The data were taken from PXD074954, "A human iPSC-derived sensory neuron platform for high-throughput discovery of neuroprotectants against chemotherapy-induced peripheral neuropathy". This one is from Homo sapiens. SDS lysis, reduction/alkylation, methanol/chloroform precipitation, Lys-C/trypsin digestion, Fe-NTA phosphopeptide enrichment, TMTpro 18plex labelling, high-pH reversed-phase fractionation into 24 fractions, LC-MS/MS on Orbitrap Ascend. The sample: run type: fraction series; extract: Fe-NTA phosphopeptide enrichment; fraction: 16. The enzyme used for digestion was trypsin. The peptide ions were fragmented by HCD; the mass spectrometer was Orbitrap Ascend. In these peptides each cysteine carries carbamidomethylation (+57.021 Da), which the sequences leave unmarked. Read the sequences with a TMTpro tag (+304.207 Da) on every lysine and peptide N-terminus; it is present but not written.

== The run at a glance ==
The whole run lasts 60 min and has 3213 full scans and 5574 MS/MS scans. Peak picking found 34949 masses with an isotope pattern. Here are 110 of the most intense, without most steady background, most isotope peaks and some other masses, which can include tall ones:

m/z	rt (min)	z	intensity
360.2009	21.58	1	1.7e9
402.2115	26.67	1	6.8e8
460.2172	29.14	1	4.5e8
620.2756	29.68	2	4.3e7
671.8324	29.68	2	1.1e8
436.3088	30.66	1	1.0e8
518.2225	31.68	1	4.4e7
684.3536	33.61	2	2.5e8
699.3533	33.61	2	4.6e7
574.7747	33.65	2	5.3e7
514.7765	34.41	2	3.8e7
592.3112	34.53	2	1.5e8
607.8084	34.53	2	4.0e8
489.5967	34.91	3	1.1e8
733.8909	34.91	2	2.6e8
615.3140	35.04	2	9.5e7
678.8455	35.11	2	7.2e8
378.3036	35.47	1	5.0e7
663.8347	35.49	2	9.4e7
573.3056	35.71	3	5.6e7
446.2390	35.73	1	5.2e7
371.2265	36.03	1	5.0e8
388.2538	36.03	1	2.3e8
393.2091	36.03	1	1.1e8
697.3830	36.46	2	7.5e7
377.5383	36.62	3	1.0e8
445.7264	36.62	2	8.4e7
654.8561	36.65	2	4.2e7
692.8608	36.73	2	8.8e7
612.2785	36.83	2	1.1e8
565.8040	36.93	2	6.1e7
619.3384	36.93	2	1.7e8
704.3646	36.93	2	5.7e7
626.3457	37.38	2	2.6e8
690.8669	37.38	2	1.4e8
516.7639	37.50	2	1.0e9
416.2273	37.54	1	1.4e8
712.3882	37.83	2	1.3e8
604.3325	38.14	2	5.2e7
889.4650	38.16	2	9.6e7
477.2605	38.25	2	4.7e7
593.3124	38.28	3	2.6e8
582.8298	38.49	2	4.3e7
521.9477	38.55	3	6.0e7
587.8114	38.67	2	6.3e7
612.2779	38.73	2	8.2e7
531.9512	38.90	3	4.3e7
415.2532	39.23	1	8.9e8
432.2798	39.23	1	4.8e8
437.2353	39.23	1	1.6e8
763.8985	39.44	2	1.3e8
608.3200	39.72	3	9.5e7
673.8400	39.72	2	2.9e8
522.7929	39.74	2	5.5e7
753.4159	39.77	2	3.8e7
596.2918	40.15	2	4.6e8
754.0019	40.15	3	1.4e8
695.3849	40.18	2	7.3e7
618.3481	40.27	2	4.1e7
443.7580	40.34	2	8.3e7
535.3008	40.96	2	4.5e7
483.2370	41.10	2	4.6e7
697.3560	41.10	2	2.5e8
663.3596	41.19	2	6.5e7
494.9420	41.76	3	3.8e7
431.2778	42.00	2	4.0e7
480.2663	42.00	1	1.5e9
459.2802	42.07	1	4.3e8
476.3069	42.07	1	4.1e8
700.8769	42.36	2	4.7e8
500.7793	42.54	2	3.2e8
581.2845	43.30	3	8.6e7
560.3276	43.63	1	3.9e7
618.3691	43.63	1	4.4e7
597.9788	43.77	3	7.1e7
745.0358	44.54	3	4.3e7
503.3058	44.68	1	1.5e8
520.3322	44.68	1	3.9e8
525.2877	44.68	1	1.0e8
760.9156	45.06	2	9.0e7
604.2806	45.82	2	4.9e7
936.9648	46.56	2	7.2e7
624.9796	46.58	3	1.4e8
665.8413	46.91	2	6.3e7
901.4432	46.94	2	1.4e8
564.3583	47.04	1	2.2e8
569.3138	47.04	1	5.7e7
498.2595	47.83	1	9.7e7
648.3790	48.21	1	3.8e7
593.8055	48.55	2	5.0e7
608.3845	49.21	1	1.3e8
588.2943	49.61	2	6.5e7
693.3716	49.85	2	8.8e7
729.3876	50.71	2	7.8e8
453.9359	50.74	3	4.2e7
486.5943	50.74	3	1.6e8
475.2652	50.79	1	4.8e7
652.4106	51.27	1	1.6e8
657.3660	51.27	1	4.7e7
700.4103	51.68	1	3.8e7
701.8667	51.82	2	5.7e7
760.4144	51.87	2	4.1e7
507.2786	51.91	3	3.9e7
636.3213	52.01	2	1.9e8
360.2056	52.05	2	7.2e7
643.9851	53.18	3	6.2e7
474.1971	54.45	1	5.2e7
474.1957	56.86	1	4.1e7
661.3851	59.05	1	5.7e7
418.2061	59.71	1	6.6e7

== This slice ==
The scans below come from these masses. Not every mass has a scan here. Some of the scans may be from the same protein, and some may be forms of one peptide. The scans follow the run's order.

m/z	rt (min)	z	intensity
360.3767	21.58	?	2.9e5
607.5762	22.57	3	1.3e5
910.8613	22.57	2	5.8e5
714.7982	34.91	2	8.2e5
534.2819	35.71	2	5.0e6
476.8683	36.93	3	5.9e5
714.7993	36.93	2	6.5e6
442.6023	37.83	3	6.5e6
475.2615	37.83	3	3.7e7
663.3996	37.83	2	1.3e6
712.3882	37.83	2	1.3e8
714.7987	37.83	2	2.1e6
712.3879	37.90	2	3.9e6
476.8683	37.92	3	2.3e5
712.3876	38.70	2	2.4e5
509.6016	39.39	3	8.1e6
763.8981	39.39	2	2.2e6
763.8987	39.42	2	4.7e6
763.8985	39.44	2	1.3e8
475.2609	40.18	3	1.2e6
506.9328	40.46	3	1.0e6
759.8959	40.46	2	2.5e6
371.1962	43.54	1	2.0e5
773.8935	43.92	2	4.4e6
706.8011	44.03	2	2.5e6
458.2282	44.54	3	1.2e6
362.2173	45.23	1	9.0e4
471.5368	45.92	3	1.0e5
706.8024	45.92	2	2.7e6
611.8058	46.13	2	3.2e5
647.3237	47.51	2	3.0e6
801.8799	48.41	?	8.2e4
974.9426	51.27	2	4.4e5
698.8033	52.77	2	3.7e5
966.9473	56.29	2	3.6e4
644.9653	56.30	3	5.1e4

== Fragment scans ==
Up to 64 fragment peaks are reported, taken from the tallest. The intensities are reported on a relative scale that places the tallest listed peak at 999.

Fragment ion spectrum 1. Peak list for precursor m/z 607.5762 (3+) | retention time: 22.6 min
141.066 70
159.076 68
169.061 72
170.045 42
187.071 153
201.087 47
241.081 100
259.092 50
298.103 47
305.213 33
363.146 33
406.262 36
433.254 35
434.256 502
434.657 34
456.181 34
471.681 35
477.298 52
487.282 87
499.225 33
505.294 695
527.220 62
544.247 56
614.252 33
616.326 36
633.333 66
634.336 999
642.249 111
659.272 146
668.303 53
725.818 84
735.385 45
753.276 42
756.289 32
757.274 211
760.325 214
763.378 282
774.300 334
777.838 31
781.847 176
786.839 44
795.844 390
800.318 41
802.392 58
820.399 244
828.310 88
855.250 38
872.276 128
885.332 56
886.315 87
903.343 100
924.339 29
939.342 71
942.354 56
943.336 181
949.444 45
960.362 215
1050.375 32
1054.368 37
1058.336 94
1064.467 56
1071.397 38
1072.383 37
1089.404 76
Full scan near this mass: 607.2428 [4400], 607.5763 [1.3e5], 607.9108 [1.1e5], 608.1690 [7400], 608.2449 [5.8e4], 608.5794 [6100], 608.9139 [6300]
Possible identities:
1. EAEEGEDDRDS[Phospho]AN (confidence 99%)
Marked peaks: 634.336 = b3, 505.294 = b2, 434.256 = b1, 795.844 = b12-H3PO4++, 774.300 = y7-H3PO4, 763.378 = b4, 820.399 = b5, 960.362 = y9-H3PO4, 760.325 = b11-H3PO4++, 187.071 = y2-NH3, 659.272 = y6-H3PO4, 872.276 = y7, 241.081 = internal EE-H2O, 903.343 = y8-H3PO4, 1058.336 = y9, 487.282 = b2-H2O, 725.818 = b10++, 1089.404 = y10-H3PO4, 802.392 = b5-H2O, 1064.467 = b7, 544.247 = y5-H3PO4, 668.303 = b9++, 477.298 = a2, 259.092 = internal EE, 201.087 = internal AE, 949.444 = b6, 735.385 = a4, 855.250 = y7-NH3, 616.326 = b3-H2O, 406.262 = a1, 305.213 = intact tag

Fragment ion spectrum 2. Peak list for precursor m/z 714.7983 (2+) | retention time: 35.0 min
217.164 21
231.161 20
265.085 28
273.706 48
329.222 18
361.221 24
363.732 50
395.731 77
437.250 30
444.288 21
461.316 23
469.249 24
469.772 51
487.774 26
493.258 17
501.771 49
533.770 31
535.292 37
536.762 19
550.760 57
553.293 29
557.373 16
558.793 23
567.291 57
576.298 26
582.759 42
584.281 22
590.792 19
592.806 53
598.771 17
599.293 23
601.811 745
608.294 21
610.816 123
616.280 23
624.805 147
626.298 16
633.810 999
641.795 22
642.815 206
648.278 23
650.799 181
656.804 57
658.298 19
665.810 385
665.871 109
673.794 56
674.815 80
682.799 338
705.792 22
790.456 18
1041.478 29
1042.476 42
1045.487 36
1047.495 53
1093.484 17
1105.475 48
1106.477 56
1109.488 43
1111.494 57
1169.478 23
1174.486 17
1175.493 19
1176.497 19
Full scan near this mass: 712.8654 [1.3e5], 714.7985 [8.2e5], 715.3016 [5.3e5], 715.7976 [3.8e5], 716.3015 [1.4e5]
Possible identities:
1. RLM[Oxidation]S[Phospho]M[Oxidation]EMD (confidence 90%)
Marked peaks: 665.810 = precursor-H3PO4++, 682.799 = precursor-CH4SO++, 395.731 = b4-H3PO4++, 582.759 = b6++, 533.770 = b6-H3PO4++, 265.085 = y2, 469.249 = b5-H3PO4++, 461.316 = b1, 648.278 = b7++, 599.293 = b7-H3PO4++, 705.792 = precursor-H2O++, 790.456 = b4-H3PO4, 557.373 = b2-NH3

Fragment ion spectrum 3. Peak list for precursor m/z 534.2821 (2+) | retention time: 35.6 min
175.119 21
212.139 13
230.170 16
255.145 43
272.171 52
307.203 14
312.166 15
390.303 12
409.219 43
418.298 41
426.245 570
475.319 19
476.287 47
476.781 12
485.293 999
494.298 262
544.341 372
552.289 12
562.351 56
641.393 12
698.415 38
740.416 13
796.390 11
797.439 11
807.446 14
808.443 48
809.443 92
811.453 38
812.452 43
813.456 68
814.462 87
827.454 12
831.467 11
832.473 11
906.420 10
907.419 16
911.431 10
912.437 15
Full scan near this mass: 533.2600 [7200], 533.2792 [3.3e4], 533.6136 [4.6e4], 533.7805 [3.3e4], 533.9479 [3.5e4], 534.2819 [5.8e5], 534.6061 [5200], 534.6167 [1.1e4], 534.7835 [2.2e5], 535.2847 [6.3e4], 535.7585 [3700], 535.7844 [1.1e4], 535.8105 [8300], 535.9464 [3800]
Possible identities:
1. LGS[Phospho]PGPR (confidence 99%)
Marked peaks: 485.293 = precursor-H3PO4++, 426.245 = y4, 544.341 = b3-H3PO4, 272.171 = y2, 409.219 = y4-NH3, 255.145 = y2-NH3, 418.298 = b1, 698.415 = b5-H3PO4, 175.119 = y1, 475.319 = b2, 312.166 = y3-NH3, 390.303 = a1, 641.393 = b4-H3PO4, 552.289 = y6-H3PO4, 796.390 = b5

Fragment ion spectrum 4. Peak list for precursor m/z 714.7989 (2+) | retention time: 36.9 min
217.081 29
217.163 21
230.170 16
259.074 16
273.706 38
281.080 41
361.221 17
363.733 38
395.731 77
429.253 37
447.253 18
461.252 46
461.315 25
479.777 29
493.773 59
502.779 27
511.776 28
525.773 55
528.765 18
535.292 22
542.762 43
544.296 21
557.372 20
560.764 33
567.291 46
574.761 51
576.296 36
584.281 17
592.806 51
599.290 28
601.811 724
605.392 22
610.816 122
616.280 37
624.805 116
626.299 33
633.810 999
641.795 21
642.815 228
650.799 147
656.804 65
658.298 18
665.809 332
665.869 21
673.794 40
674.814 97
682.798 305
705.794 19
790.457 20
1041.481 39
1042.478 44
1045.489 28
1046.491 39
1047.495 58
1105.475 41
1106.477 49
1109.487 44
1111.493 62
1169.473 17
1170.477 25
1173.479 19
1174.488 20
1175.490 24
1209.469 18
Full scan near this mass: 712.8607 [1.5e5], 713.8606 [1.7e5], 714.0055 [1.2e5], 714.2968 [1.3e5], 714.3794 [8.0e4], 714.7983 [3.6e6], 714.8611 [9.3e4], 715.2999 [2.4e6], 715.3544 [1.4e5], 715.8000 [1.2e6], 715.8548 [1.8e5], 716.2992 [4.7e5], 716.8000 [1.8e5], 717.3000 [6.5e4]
Possible identities:
1. RLM[Oxidation]S[Phospho]MEM[Oxidation]D (confidence 90%)
Marked peaks: 665.809 = precursor-H3PO4++, 682.798 = precursor-CH4SO++, 395.731 = b4-H3PO4++, 525.773 = b6-H3PO4++, 574.761 = b6++, 461.252 = b5-H3PO4++, 281.080 = y2, 217.081 = y2-CH4SO, 599.290 = b7-H3PO4++, 461.315 = b1, 790.457 = b4-H3PO4, 557.372 = b2-NH3, 705.794 = precursor-H2O++

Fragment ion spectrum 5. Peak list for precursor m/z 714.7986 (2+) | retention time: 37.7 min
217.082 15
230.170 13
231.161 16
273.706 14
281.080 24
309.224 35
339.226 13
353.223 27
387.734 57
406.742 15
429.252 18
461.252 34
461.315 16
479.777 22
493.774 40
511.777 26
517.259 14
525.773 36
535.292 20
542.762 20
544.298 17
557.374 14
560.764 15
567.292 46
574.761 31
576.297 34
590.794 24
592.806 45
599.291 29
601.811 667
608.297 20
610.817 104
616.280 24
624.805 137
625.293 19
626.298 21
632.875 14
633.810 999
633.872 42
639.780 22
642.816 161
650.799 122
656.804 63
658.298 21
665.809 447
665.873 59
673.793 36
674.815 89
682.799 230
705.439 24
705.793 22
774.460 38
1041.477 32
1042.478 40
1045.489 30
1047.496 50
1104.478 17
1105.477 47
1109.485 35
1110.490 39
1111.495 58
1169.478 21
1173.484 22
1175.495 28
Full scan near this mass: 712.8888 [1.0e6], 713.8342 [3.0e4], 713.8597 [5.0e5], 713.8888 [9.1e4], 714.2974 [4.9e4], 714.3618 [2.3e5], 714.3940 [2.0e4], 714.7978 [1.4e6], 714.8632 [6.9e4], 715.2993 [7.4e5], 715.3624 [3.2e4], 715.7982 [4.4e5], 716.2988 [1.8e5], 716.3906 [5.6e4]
Same precursor as scan 4. A modification may sit on another residue here, which would move the fragments between the two sites. Shared peaks include that scan's b1, b6++ and y2.
Possible identities:
1. RLMS[Phospho]M[Oxidation]EM[Oxidation]D (confidence 99%)
Marked peaks: 665.809 = precursor-H3PO4++, 682.799 = precursor-CH4SO++, 387.734 = b4-H3PO4++, 774.460 = b4-H3PO4, 525.773 = b6-H3PO4++, 461.252 = b5-H3PO4++, 574.761 = b6++, 599.291 = b7-H3PO4++, 281.080 = y2, 705.439 = b3, 705.793 = precursor-H2O++, 461.315 = b1, 217.082 = y2-CH4SO, 557.374 = b2-NH3

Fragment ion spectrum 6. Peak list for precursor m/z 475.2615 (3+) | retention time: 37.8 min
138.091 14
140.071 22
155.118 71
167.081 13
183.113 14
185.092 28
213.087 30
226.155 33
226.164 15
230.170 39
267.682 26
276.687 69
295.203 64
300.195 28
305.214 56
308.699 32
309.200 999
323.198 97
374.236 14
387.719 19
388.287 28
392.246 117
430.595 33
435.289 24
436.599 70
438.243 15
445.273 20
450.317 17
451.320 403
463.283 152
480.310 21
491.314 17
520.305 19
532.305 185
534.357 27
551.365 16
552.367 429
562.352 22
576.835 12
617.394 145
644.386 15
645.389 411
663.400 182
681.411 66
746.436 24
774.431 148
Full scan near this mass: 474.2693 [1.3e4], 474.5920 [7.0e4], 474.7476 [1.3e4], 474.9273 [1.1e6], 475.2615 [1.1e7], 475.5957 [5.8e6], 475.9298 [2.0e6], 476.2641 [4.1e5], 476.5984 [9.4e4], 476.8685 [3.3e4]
Possible identities:
1. SAS[Phospho]LETK (confidence 99%)
Marked peaks: 552.367 = y2, 645.389 = b4-H3PO4, 451.320 = y1, 532.305 = b3-H3PO4, 663.400 = y3-H2O, 463.283 = b2, 774.431 = b5-H3PO4, 392.246 = b1, 276.687 = y2++, 681.411 = y3, 305.214 = intact tag, 534.357 = y2-H2O, 267.682 = y2-H2O++, 435.289 = a2, 445.273 = b2-H2O, 226.164 = y1++

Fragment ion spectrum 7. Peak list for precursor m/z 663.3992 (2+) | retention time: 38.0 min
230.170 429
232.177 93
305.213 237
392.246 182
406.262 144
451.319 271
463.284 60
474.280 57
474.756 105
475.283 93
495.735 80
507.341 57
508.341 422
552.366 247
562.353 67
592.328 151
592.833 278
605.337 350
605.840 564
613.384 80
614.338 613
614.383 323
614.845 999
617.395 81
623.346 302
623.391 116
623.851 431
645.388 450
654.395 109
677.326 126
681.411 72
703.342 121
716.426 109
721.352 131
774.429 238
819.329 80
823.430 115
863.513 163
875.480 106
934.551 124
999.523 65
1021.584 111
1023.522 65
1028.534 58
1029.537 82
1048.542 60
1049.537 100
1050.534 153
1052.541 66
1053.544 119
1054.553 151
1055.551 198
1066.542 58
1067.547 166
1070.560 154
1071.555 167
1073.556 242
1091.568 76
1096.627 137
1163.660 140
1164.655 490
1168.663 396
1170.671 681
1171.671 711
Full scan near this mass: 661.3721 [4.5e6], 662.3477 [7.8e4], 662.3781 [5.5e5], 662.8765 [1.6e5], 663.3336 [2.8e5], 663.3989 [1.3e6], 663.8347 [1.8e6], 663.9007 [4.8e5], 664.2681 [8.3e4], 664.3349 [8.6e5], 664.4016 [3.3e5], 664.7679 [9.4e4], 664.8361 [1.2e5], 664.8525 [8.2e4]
Relative to scan 6, this peptide measures about 97.98 Da lighter. Recurring here: that scan's b1, b2, y1, y2 and y3.
Possible identities:
1. SAS[Dehydrated]LETK (confidence 90%)
Marked peaks: 645.388 = b4, 451.319 = y1, 552.366 = y2, 774.429 = b5, 305.213 = intact tag, 392.246 = b1, 863.513 = y5, 934.551 = y6, 654.395 = precursor-H2O++, 875.480 = b6, 617.395 = a4, 681.411 = y3, 463.284 = b2

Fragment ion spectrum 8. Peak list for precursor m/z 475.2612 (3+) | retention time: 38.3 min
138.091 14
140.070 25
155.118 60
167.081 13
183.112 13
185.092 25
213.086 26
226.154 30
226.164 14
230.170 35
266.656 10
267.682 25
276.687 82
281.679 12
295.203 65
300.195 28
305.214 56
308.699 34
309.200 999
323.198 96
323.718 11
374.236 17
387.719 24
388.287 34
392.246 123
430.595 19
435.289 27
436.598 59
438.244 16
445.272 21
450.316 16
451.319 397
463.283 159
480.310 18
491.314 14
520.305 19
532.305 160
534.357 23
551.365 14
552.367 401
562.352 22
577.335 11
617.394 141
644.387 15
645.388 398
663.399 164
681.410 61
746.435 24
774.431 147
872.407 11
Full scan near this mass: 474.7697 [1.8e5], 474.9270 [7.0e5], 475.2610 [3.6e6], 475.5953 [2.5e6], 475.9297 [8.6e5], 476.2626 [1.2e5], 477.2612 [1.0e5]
Same precursor as scan 6. Shared peaks include scan 6's b1, b2, y1, y1++, y2, y2++ and y3.
Possible identities:
1. SAS[Phospho]LETK (confidence 99%)
Marked peaks: 552.367 = y2, 645.388 = b4-H3PO4, 451.319 = y1, 663.399 = y3-H2O, 532.305 = b3-H3PO4, 463.283 = b2, 774.431 = b5-H3PO4, 392.246 = b1, 276.687 = y2++, 681.410 = y3, 305.214 = intact tag, 435.289 = a2, 267.682 = y2-H2O++, 534.357 = y2-H2O, 445.272 = b2-H2O, 226.164 = y1++, 872.407 = b5

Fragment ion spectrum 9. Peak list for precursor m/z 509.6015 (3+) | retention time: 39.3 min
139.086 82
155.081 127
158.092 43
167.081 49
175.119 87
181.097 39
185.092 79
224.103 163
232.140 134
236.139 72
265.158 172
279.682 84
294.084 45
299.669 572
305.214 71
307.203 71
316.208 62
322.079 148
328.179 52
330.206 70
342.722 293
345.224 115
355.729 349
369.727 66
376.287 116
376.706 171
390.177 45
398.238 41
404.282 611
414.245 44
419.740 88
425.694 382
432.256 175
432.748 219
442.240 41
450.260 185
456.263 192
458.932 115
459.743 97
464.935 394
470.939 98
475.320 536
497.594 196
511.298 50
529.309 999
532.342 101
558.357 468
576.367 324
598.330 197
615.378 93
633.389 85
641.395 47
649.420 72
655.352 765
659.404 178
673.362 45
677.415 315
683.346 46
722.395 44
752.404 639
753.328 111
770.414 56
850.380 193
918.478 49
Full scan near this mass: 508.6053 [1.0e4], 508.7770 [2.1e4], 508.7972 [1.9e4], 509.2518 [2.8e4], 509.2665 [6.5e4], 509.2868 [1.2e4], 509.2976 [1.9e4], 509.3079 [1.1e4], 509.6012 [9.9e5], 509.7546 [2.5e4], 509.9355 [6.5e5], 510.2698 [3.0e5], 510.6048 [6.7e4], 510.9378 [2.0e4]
Possible identities:
1. VATTPGS[Phospho]PSLGR (confidence 99%)
Marked peaks: 529.309 = y5, 655.352 = y7-H3PO4, 752.404 = y8-H3PO4, 404.282 = b1, 299.669 = y6-H3PO4++, 475.320 = b2, 558.357 = b3-H2O, 425.694 = y8++, 576.367 = b3, 677.415 = b4, 598.330 = y6-H3PO4, 850.380 = y8, 659.404 = b4-H2O, 432.256 = y4, 265.158 = y5++, 376.706 = y8-H3PO4++, 322.079 = internal PGS[Phospho], 232.140 = y2, 155.081 = internal PG, 376.287 = a1, 345.224 = y3, 753.328 = y7, 175.119 = y1, 185.092 = internal PS, 649.420 = a4, 305.214 = intact tag, 328.179 = y7-H3PO4++, 511.298 = y5-H2O, 167.081 = internal PS-H2O, 414.245 = y4-H2O, 158.092 = y1-NH3

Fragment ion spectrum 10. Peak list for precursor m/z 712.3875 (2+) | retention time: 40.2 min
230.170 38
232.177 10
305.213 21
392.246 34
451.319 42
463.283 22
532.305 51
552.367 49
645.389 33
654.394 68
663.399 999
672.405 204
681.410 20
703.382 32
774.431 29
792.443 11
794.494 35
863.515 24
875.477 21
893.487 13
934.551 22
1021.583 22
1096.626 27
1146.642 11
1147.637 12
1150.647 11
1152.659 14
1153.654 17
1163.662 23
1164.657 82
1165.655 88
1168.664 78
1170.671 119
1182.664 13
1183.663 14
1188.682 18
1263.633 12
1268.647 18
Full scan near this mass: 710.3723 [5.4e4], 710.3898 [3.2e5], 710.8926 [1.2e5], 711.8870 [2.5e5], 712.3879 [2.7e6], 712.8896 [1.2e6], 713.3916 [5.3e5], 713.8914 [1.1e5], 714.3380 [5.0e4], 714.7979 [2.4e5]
The same neutral mass as scan 8, at another charge, but 2 min later. Shared peaks include scan 8's b1, b2, y1, y2 and y3.
Possible identities:
1. SAS[Phospho]LETK (confidence 99%)
Marked peaks: 663.399 = precursor-H3PO4++, 532.305 = b3-H3PO4, 552.367 = y2, 451.319 = y1, 794.494 = y4, 392.246 = b1, 645.389 = b4-H3PO4, 703.382 = precursor-H2O++, 774.431 = b5-H3PO4, 863.515 = y5-H3PO4, 463.283 = b2, 934.551 = y6-H3PO4, 875.477 = b6-H3PO4, 305.213 = intact tag, 681.410 = y3

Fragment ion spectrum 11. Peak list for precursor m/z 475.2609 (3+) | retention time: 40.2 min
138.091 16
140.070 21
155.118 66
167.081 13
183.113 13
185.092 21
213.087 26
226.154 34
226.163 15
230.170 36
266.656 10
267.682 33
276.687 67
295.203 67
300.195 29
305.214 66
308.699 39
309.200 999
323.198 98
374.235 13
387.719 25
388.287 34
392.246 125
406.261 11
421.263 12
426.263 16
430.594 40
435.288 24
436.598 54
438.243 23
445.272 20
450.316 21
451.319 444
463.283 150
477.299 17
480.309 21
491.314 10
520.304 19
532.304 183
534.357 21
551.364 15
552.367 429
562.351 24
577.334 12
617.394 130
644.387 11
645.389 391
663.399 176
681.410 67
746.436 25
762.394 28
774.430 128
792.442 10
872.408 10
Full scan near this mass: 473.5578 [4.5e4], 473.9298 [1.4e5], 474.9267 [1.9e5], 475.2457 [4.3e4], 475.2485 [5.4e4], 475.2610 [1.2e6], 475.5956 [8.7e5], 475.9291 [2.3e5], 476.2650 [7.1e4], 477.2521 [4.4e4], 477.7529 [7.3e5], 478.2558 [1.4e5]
Same neutral mass as scan 10, in a different charge state and at about the same time. Shared peaks include that scan's b1, b2, y1, y2 and y3.
Possible identities:
1. SAS[Phospho]LETK (confidence 99%)
Marked peaks: 451.319 = y1, 552.367 = y2, 645.389 = b4-H3PO4, 532.304 = b3-H3PO4, 663.399 = y3-H2O, 463.283 = b2, 774.430 = b5-H3PO4, 392.246 = b1, 276.687 = y2++, 681.410 = y3, 305.214 = intact tag, 267.682 = y2-H2O++, 435.288 = a2, 534.357 = y2-H2O, 445.272 = b2-H2O, 226.163 = y1++, 872.408 = b5

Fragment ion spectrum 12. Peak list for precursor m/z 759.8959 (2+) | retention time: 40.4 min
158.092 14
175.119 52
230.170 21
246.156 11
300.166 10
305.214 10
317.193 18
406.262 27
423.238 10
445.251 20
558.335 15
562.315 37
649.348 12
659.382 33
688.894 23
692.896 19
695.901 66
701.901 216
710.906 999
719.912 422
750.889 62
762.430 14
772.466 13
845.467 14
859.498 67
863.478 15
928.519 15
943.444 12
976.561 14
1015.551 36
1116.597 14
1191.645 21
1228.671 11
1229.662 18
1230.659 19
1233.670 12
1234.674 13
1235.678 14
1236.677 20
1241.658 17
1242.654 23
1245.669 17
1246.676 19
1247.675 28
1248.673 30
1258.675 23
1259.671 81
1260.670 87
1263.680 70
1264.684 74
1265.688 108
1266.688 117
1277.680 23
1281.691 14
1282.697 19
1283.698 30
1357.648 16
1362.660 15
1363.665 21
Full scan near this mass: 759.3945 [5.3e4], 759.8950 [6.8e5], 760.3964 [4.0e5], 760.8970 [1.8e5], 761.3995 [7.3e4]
Possible identities:
1. TSS[Phospho]SITLQAAR (confidence 75%)
2. TS[Phospho]SSITLQAAR (confidence 25%)
Positional isomers that this scan does not fully resolve.
Marked peaks (best match): 710.906 = precursor-H3PO4++, 859.498 = y8, 750.889 = precursor-H2O++, 175.119 = y1, 562.315 = b3-H3PO4, 1015.551 = y10-H3PO4, 659.382 = y6, 406.262 = b1, 445.251 = y4, 317.193 = y3, 558.335 = y5, 928.519 = y9-H3PO4, 863.478 = b6-H3PO4, 158.092 = y1-NH3, 976.561 = b7-H3PO4, 762.430 = b5-H3PO4, 772.466 = y7, 943.444 = b6-H2O, 649.348 = b4-H3PO4, 246.156 = y2, 305.214 = intact tag, 300.166 = y3-NH3

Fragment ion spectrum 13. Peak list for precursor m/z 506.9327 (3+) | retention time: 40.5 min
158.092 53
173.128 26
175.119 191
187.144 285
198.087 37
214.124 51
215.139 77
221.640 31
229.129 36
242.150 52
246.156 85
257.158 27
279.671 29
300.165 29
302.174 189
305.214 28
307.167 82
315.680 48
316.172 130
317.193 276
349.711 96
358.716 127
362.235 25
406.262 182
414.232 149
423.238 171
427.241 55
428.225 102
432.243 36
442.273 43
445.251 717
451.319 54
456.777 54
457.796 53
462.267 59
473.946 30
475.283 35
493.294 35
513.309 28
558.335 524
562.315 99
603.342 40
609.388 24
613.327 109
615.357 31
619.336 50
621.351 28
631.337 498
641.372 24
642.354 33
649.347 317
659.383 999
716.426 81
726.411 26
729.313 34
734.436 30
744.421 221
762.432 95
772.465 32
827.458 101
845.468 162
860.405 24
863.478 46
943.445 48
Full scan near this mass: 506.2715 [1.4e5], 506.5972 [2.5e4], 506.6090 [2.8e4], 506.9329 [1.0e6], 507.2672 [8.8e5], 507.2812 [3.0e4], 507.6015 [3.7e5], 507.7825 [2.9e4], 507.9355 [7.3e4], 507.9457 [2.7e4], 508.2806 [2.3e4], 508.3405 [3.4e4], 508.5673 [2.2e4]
Possible identities:
1. TSS[Phospho]SITLQAAR (confidence 75%)
2. TSSS[Phospho]ITLQAAR (confidence 20%)
3. TS[Phospho]SSITLQAAR (confidence 5%)
Positional isomers that this scan does not fully resolve.
Marked peaks (best match): 659.383 = y6, 445.251 = y4, 558.335 = y5, 649.347 = b4-H3PO4, 187.144 = internal IT-CO, 317.193 = y3, 175.119 = y1, 406.262 = b1, 414.232 = internal TLQA, 428.225 = y4-NH3, 562.315 = b3-H3PO4, 762.432 = b5-H3PO4, 246.156 = y2, 215.139 = internal IT, 427.241 = y4-H2O, 158.092 = y1-NH3, 242.150 = internal LQ, 943.445 = b6-H2O, 863.478 = b6-H3PO4, 229.129 = y2-NH3, 493.294 = b2, 475.283 = b2-H2O, 729.313 = b4-H2O, 642.354 = y6-NH3, 772.465 = y7, 300.165 = y3-NH3, 279.671 = y5++, 305.214 = intact tag, 860.405 = b5, 641.372 = y6-H2O

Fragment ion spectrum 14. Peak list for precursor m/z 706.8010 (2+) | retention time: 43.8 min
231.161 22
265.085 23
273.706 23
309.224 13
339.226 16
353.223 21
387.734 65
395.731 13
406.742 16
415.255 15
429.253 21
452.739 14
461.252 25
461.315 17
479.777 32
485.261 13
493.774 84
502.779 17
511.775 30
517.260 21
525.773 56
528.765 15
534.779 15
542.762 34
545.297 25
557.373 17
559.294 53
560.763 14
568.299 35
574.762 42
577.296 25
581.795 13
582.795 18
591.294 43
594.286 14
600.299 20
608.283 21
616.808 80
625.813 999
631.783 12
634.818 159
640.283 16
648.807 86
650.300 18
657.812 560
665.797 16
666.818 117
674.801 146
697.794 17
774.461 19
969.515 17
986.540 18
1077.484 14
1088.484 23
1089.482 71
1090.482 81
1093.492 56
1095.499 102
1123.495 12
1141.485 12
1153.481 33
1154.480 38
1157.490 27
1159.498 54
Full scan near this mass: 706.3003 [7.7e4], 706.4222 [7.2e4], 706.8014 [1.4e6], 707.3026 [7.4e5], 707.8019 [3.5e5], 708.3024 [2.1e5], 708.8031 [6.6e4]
Compared with scan 2, the neutral mass is about 15.99 Da lighter. Shared peaks include scan 2's b1 and y2. Moved by the same mass, divided by the ion's charge: scan 2's b6++ to 574.762, b7++ to 640.283.
Possible identities:
1. RLMS[Phospho]M[Oxidation]EMD (confidence 99%)
Marked peaks: 657.812 = precursor-H3PO4++, 674.801 = precursor-CH4SO++, 387.734 = b4-H3PO4++, 525.773 = b6-H3PO4++, 591.294 = b7-H3PO4++, 574.762 = b6++, 461.252 = b5-H3PO4++, 265.085 = y2, 774.461 = b4-H3PO4, 461.315 = b1, 557.373 = b2-NH3, 697.794 = precursor-H2O++, 640.283 = b7++

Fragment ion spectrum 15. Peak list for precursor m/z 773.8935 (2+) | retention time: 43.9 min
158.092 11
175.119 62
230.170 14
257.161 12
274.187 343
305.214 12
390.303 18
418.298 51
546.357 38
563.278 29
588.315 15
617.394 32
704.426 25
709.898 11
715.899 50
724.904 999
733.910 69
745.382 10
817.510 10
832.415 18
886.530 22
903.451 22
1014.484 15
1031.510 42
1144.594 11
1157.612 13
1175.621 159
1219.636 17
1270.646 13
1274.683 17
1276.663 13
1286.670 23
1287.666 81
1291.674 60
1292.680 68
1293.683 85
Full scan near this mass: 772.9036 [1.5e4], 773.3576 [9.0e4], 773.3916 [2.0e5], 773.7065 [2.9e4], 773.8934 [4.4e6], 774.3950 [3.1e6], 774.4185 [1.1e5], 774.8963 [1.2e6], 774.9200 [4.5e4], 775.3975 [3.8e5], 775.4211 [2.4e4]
Possible identities:
1. LQASLS[Phospho]SSDVR (confidence 95%)
Marked peaks: 724.904 = precursor-H3PO4++, 274.187 = y2, 1175.621 = b9-H3PO4, 175.119 = y1, 418.298 = b1, 1031.510 = y10-H3PO4, 546.357 = b2, 617.394 = b3, 563.278 = y5, 704.426 = b4, 903.451 = y9-H3PO4, 886.530 = b6-H3PO4, 832.415 = y8-H3PO4, 390.303 = a1, 1274.683 = b10-H3PO4, 257.161 = y2-NH3, 305.214 = intact tag, 158.092 = y1-NH3, 745.382 = y7-H3PO4, 817.510 = b5

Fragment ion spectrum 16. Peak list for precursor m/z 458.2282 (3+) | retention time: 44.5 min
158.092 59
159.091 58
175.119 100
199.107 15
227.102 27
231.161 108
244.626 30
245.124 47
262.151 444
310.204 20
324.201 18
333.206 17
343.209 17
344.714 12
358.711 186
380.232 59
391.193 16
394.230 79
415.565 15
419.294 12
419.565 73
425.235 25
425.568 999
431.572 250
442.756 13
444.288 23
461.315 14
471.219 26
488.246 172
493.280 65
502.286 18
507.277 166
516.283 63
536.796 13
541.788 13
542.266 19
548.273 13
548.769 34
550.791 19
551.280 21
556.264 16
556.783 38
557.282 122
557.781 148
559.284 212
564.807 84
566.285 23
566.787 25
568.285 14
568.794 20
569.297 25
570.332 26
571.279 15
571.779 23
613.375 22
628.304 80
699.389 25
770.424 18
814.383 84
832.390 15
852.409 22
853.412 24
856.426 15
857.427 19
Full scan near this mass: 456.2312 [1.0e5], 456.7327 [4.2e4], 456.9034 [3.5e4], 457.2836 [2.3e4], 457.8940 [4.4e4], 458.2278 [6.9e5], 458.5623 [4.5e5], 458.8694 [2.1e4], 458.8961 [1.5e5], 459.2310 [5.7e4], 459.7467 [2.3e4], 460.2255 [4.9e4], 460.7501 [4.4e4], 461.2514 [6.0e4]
Possible identities:
1. RWS[Phospho]APESR (confidence 99%)
Marked peaks: 425.568 = precursor-H3PO4+++, 262.151 = y2, 559.284 = y5, 358.711 = b3-H3PO4++, 488.246 = y4, 507.277 = b6-H3PO4++, 231.161 = b1++, 175.119 = y1, 628.304 = y6-H3PO4, 394.230 = b4-H3PO4++, 158.092 = y1-NH3, 159.091 = imm W, 245.124 = y2-NH3, 244.626 = y4++, 227.102 = internal PE, 471.219 = y4-NH3, 550.791 = b7-H3PO4++, 324.201 = b2++, 391.193 = y3, 556.264 = b6++, 199.107 = internal PE-CO, 461.315 = b1, 442.756 = b5-H3PO4++

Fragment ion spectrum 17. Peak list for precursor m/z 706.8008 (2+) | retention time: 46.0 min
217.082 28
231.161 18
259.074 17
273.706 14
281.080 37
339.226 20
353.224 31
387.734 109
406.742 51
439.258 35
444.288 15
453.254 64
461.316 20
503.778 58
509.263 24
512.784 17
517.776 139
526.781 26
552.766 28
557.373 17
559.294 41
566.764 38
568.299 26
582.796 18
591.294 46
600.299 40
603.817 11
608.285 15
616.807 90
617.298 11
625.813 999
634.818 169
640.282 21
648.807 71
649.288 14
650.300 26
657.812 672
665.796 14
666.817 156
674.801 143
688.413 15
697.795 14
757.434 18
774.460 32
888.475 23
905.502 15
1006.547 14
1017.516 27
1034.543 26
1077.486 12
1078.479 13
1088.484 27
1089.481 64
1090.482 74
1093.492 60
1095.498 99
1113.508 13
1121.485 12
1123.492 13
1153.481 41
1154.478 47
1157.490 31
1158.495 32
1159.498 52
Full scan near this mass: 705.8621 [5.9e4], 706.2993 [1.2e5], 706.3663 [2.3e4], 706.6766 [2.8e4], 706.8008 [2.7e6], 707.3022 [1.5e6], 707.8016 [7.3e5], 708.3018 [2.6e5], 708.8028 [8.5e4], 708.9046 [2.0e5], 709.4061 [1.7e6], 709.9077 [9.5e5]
Against scan 5, this peptide measures about 16.00 Da lighter. Shared peaks include that scan's b1 and y2. Shifted by that mass, divided by the ion's charge: scan 5's b6++ to 566.764.
Possible identities:
1. RLMS[Phospho]MEM[Oxidation]D (confidence 99%)
Marked peaks: 657.812 = precursor-H3PO4++, 674.801 = precursor-CH4SO++, 517.776 = b6-H3PO4++, 387.734 = b4-H3PO4++, 453.254 = b5-H3PO4++, 591.294 = b7-H3PO4++, 566.764 = b6++, 281.080 = y2, 774.460 = b4-H3PO4, 217.082 = y2-CH4SO, 1034.543 = b6-H3PO4, 640.282 = b7++, 461.316 = b1, 557.373 = b2-NH3, 905.502 = b5-H3PO4, 688.413 = b3-NH3, 697.795 = precursor-H2O++

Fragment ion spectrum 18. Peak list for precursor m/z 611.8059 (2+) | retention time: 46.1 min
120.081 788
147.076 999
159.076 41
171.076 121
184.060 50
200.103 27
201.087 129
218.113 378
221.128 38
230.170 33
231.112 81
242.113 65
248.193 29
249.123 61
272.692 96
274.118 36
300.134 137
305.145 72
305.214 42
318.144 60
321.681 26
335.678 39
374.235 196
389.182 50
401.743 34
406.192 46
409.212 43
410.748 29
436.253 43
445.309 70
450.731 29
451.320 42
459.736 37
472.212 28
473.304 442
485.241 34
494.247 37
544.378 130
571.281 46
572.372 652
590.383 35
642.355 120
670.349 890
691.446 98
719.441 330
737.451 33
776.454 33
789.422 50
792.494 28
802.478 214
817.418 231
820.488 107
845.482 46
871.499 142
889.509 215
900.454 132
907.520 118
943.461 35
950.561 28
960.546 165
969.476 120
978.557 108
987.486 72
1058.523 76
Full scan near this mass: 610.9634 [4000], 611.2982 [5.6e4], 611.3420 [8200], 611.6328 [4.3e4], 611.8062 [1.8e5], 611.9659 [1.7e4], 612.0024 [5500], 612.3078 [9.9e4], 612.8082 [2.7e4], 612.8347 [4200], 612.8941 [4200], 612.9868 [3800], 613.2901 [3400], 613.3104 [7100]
Possible identities:
1. S[Phospho]VVFTSAQ (confidence 99%)
Marked peaks: 147.076 = y1, 670.349 = b3, 120.081 = imm F, 572.372 = b3-H3PO4, 473.304 = b2-H3PO4, 218.113 = y2, 719.441 = b4-H3PO4, 817.418 = b4, 900.454 = b5-H2O, 201.087 = y2-NH3, 642.355 = a3, 907.520 = b6-H3PO4, 978.557 = b7-H3PO4, 820.488 = b5-H3PO4, 231.112 = internal FT-H2O, 1058.523 = b7-H2O, 305.145 = y3, 987.486 = b6-H2O, 249.123 = internal FT, 789.422 = a4, 406.192 = y4, 571.281 = b2, 305.214 = intact tag, 159.076 = internal SA, 221.128 = internal FT-CO, 472.212 = b1, 200.103 = y2-H2O

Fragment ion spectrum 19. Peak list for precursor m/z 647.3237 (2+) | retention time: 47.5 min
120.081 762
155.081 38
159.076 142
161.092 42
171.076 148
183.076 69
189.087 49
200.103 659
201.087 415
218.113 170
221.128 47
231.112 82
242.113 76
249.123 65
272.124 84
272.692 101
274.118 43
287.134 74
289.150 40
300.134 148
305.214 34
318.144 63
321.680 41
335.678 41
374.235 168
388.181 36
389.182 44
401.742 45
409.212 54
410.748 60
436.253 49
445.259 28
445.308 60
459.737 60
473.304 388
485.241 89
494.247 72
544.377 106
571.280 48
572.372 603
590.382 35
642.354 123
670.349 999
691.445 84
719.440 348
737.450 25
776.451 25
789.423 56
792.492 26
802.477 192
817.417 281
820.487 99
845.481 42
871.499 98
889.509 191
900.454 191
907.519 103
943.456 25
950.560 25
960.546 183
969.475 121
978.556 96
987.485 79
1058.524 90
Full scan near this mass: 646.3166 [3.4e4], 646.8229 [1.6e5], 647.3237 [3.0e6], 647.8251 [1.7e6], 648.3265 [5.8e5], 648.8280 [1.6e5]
Against scan 18, this peptide measures about 71.04 Da heavier. Shared peaks include that scan's b2, b3 and b4. Shifted by that mass: scan 18's y1 to 218.113 (y2 here), y2 to 289.150 (y3 here).
Possible identities:
1. S[Phospho]VVFTSAQA (confidence 99%)
Marked peaks: 670.349 = b3, 120.081 = imm F, 200.103 = y2-H2O, 572.372 = b3-H3PO4, 201.087 = y2-NH3, 473.304 = b2-H3PO4, 719.440 = b4-H3PO4, 817.417 = b4, 900.454 = b5-H2O, 218.113 = y2, 171.076 = internal TS-H2O, 159.076 = internal SA, 642.354 = a3, 907.519 = b6-H3PO4, 820.487 = b5-H3PO4, 978.556 = b7-H3PO4, 1058.524 = b7-H2O, 272.124 = y3-NH3, 231.112 = internal FT-H2O, 987.485 = b6-H2O, 287.134 = internal SAQ, 249.123 = internal FT, 789.423 = a4, 189.087 = internal TS, 571.280 = b2, 221.128 = internal FT-CO, 161.092 = internal TS-CO, 289.150 = y3, 388.181 = internal TSAQ, 305.214 = intact tag

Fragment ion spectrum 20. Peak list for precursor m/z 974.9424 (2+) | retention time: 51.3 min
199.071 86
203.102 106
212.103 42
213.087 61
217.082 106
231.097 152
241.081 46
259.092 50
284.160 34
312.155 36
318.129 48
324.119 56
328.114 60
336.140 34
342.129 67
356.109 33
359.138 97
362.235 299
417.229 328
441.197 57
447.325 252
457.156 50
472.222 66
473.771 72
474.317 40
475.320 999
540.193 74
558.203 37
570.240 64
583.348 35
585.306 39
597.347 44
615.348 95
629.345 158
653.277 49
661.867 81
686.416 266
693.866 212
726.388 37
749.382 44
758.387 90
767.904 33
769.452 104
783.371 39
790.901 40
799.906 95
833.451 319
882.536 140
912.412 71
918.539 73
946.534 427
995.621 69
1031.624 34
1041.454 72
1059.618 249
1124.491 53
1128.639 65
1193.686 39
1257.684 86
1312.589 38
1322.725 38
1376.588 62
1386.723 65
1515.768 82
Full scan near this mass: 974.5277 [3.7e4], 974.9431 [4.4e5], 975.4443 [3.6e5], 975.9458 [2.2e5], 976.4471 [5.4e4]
Possible identities:
1. GIPNM[Oxidation]LLS[Phospho]EEETES (confidence 99%)
Marked peaks: 475.320 = b2, 946.534 = b6, 833.451 = b5, 362.235 = b1, 686.416 = b4, 447.325 = a2, 1059.618 = b7, 231.097 = internal ET, 882.536 = b6-CH4SO, 203.102 = internal ET-CO, 217.082 = y2-H2O, 769.452 = b5-CH4SO, 359.138 = internal PNM[Oxidation], 1257.684 = b9-H3PO4, 1515.768 = b11-H3PO4, 918.539 = a6, 995.621 = b7-CH4SO, 472.222 = internal IPNM[Oxidation], 1128.639 = b8-H3PO4, 1386.723 = b10-H3PO4, 1376.588 = y12-H3PO4, 213.087 = internal ET-H2O, 259.092 = internal EE, 318.129 = y3-H2O, 241.081 = internal EE-H2O, 212.103 = internal PN, 585.306 = internal PNM[Oxidation]LL, 1031.624 = a7, 336.140 = y3

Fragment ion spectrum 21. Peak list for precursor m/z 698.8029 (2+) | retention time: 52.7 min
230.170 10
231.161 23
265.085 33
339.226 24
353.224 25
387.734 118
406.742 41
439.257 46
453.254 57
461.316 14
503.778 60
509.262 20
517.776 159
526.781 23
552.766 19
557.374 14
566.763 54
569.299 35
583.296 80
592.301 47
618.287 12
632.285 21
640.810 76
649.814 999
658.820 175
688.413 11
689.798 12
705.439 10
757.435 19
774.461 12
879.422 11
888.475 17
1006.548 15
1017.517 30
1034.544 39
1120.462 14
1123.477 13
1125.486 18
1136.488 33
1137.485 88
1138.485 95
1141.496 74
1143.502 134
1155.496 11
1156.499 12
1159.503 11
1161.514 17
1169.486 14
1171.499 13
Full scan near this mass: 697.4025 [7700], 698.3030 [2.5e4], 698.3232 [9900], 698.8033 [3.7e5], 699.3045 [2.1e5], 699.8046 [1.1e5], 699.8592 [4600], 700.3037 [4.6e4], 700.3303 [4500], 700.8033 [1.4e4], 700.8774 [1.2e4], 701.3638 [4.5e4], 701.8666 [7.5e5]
Against scan 17, the neutral mass is about 16.00 Da lighter. The peaks in common include that scan's b1 and b6++. Shifted by that mass, divided by the ion's charge: scan 17's b7++ to 632.285, y2 to 265.085.
Possible identities:
1. RLMS[Phospho]MEMD (confidence 99%)
Marked peaks: 649.814 = precursor-H3PO4++, 517.776 = b6-H3PO4++, 387.734 = b4-H3PO4++, 583.296 = b7-H3PO4++, 453.254 = b5-H3PO4++, 566.763 = b6++, 1034.544 = b6-H3PO4, 265.085 = y2, 632.285 = b7++, 461.316 = b1, 557.374 = b2-NH3, 774.461 = b4-H3PO4, 689.798 = precursor-H2O++, 688.413 = b3-NH3, 705.439 = b3

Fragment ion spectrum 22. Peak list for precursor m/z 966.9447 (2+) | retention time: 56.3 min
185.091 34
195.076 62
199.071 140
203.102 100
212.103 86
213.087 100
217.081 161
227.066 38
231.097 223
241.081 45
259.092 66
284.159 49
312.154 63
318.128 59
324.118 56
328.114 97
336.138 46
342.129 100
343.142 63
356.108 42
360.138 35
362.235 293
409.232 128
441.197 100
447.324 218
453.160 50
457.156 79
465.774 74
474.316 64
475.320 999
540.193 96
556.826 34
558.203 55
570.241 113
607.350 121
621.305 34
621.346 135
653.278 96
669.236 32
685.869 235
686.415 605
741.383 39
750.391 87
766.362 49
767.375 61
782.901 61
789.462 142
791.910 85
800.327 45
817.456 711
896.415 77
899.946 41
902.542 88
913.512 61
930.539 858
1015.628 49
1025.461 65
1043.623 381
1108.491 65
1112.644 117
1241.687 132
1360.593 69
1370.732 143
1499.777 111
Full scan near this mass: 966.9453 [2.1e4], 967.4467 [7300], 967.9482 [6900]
Against scan 20, the neutral mass is about 16.00 Da lighter. Shared peaks include that scan's b1, b2, b4 and y3. Shifted by that mass: scan 20's b5 to 817.456, b6 to 930.539, b7 to 1043.623.
Possible identities:
1. GIPNMLLS[Phospho]EEETES (confidence 99%)
Marked peaks: 475.320 = b2, 930.539 = b6, 817.456 = b5, 686.415 = b4, 1043.623 = b7, 362.235 = b1, 231.097 = internal ET, 447.324 = a2, 217.081 = y2-H2O, 1370.732 = b10-H3PO4, 789.462 = a5, 1241.687 = b9-H3PO4, 1112.644 = b8-H3PO4, 1499.777 = b11-H3PO4, 203.102 = internal ET-CO, 213.087 = internal ET-H2O, 342.129 = internal EET-H2O, 902.542 = a6, 212.103 = internal PN, 1360.593 = y12-H3PO4, 259.092 = internal EE, 343.142 = internal PNM, 913.512 = b6-NH3, 318.128 = y3-H2O, 1015.628 = a7, 336.138 = y3, 241.081 = internal EE-H2O, 360.138 = internal EET

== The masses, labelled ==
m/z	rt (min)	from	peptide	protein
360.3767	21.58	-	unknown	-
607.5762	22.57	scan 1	EAEEGEDDRDS[Phospho]AN	HNRNPC
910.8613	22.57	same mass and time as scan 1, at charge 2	EAEEGEDDRDS[Phospho]AN	HNRNPC
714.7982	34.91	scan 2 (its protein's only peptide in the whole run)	RLM[Oxidation]S[Phospho]M[Oxidation]EMD	PTGFRN (rests on one peptide)
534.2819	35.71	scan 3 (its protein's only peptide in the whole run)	LGS[Phospho]PGPR	OSBPL5 (rests on one peptide)
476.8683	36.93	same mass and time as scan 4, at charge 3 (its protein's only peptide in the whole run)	RLM[Oxidation]S[Phospho]MEM[Oxidation]D	PTGFRN (rests on one peptide)
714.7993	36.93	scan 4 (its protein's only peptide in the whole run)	RLM[Oxidation]S[Phospho]MEM[Oxidation]D	PTGFRN (rests on one peptide)
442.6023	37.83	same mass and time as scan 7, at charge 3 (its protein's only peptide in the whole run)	SAS[Dehydrated]LETK	TJP1 (rests on one peptide)
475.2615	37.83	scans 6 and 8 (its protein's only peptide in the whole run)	SAS[Phospho]LETK	TJP1 (rests on one peptide)
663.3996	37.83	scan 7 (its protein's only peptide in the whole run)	SAS[Dehydrated]LETK	TJP1 (rests on one peptide)
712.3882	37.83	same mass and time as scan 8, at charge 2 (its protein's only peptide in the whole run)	SAS[Phospho]LETK	TJP1 (rests on one peptide)
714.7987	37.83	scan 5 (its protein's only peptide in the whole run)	RLMS[Phospho]M[Oxidation]EM[Oxidation]D	PTGFRN (rests on one peptide)
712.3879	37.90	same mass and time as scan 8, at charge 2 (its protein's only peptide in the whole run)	SAS[Phospho]LETK	TJP1 (rests on one peptide)
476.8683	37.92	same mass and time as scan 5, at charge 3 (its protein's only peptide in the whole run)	RLMS[Phospho]M[Oxidation]EM[Oxidation]D	PTGFRN (rests on one peptide)
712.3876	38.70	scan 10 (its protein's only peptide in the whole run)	SAS[Phospho]LETK	TJP1 (rests on one peptide)
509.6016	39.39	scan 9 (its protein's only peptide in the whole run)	VATTPGS[Phospho]PSLGR	TNS1 (rests on one peptide)
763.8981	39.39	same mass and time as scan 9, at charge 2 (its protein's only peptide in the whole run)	VATTPGS[Phospho]PSLGR	TNS1 (rests on one peptide)
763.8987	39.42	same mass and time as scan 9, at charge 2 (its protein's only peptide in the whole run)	VATTPGS[Phospho]PSLGR	TNS1 (rests on one peptide)
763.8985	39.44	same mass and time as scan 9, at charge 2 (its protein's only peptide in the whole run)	VATTPGS[Phospho]PSLGR	TNS1 (rests on one peptide)
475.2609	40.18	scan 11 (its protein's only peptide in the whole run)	SAS[Phospho]LETK	TJP1 (rests on one peptide)
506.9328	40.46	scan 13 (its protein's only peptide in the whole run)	TSS[Phospho]SITLQAAR (site uncertain)	MYLK (rests on one peptide)
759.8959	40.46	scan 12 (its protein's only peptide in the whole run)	TSS[Phospho]SITLQAAR (site uncertain)	MYLK (rests on one peptide)
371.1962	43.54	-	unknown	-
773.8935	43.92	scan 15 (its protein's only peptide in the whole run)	LQASLS[Phospho]SSDVR	SHROOM2 (rests on one peptide)
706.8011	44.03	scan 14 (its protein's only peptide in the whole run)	RLMS[Phospho]M[Oxidation]EMD	PTGFRN (rests on one peptide)
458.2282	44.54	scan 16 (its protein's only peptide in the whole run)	RWS[Phospho]APESR	ATXN1 (rests on one peptide)
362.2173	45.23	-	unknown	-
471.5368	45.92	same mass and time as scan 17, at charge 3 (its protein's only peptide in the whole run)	RLMS[Phospho]MEM[Oxidation]D	PTGFRN (rests on one peptide)
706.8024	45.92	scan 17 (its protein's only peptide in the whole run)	RLMS[Phospho]MEM[Oxidation]D	PTGFRN (rests on one peptide)
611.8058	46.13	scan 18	S[Phospho]VVFTSAQ	CA14
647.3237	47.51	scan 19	S[Phospho]VVFTSAQA	CA14
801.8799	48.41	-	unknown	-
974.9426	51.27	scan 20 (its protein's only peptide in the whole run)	GIPNM[Oxidation]LLS[Phospho]EEETES	TRMT112 (rests on one peptide)
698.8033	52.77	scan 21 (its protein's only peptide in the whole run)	RLMS[Phospho]MEMD	PTGFRN (rests on one peptide)
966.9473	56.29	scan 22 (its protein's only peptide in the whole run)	GIPNMLLS[Phospho]EEETES	TRMT112 (rests on one peptide)
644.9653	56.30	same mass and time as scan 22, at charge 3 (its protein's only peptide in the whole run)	GIPNMLLS[Phospho]EEETES	TRMT112 (rests on one peptide)

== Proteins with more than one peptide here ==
- Scans 18 and 19: 2 peptides of Carbonic anhydrase 14 (CA14, Q9ULX7). These scans cover residues 325-333 of its 337 residues.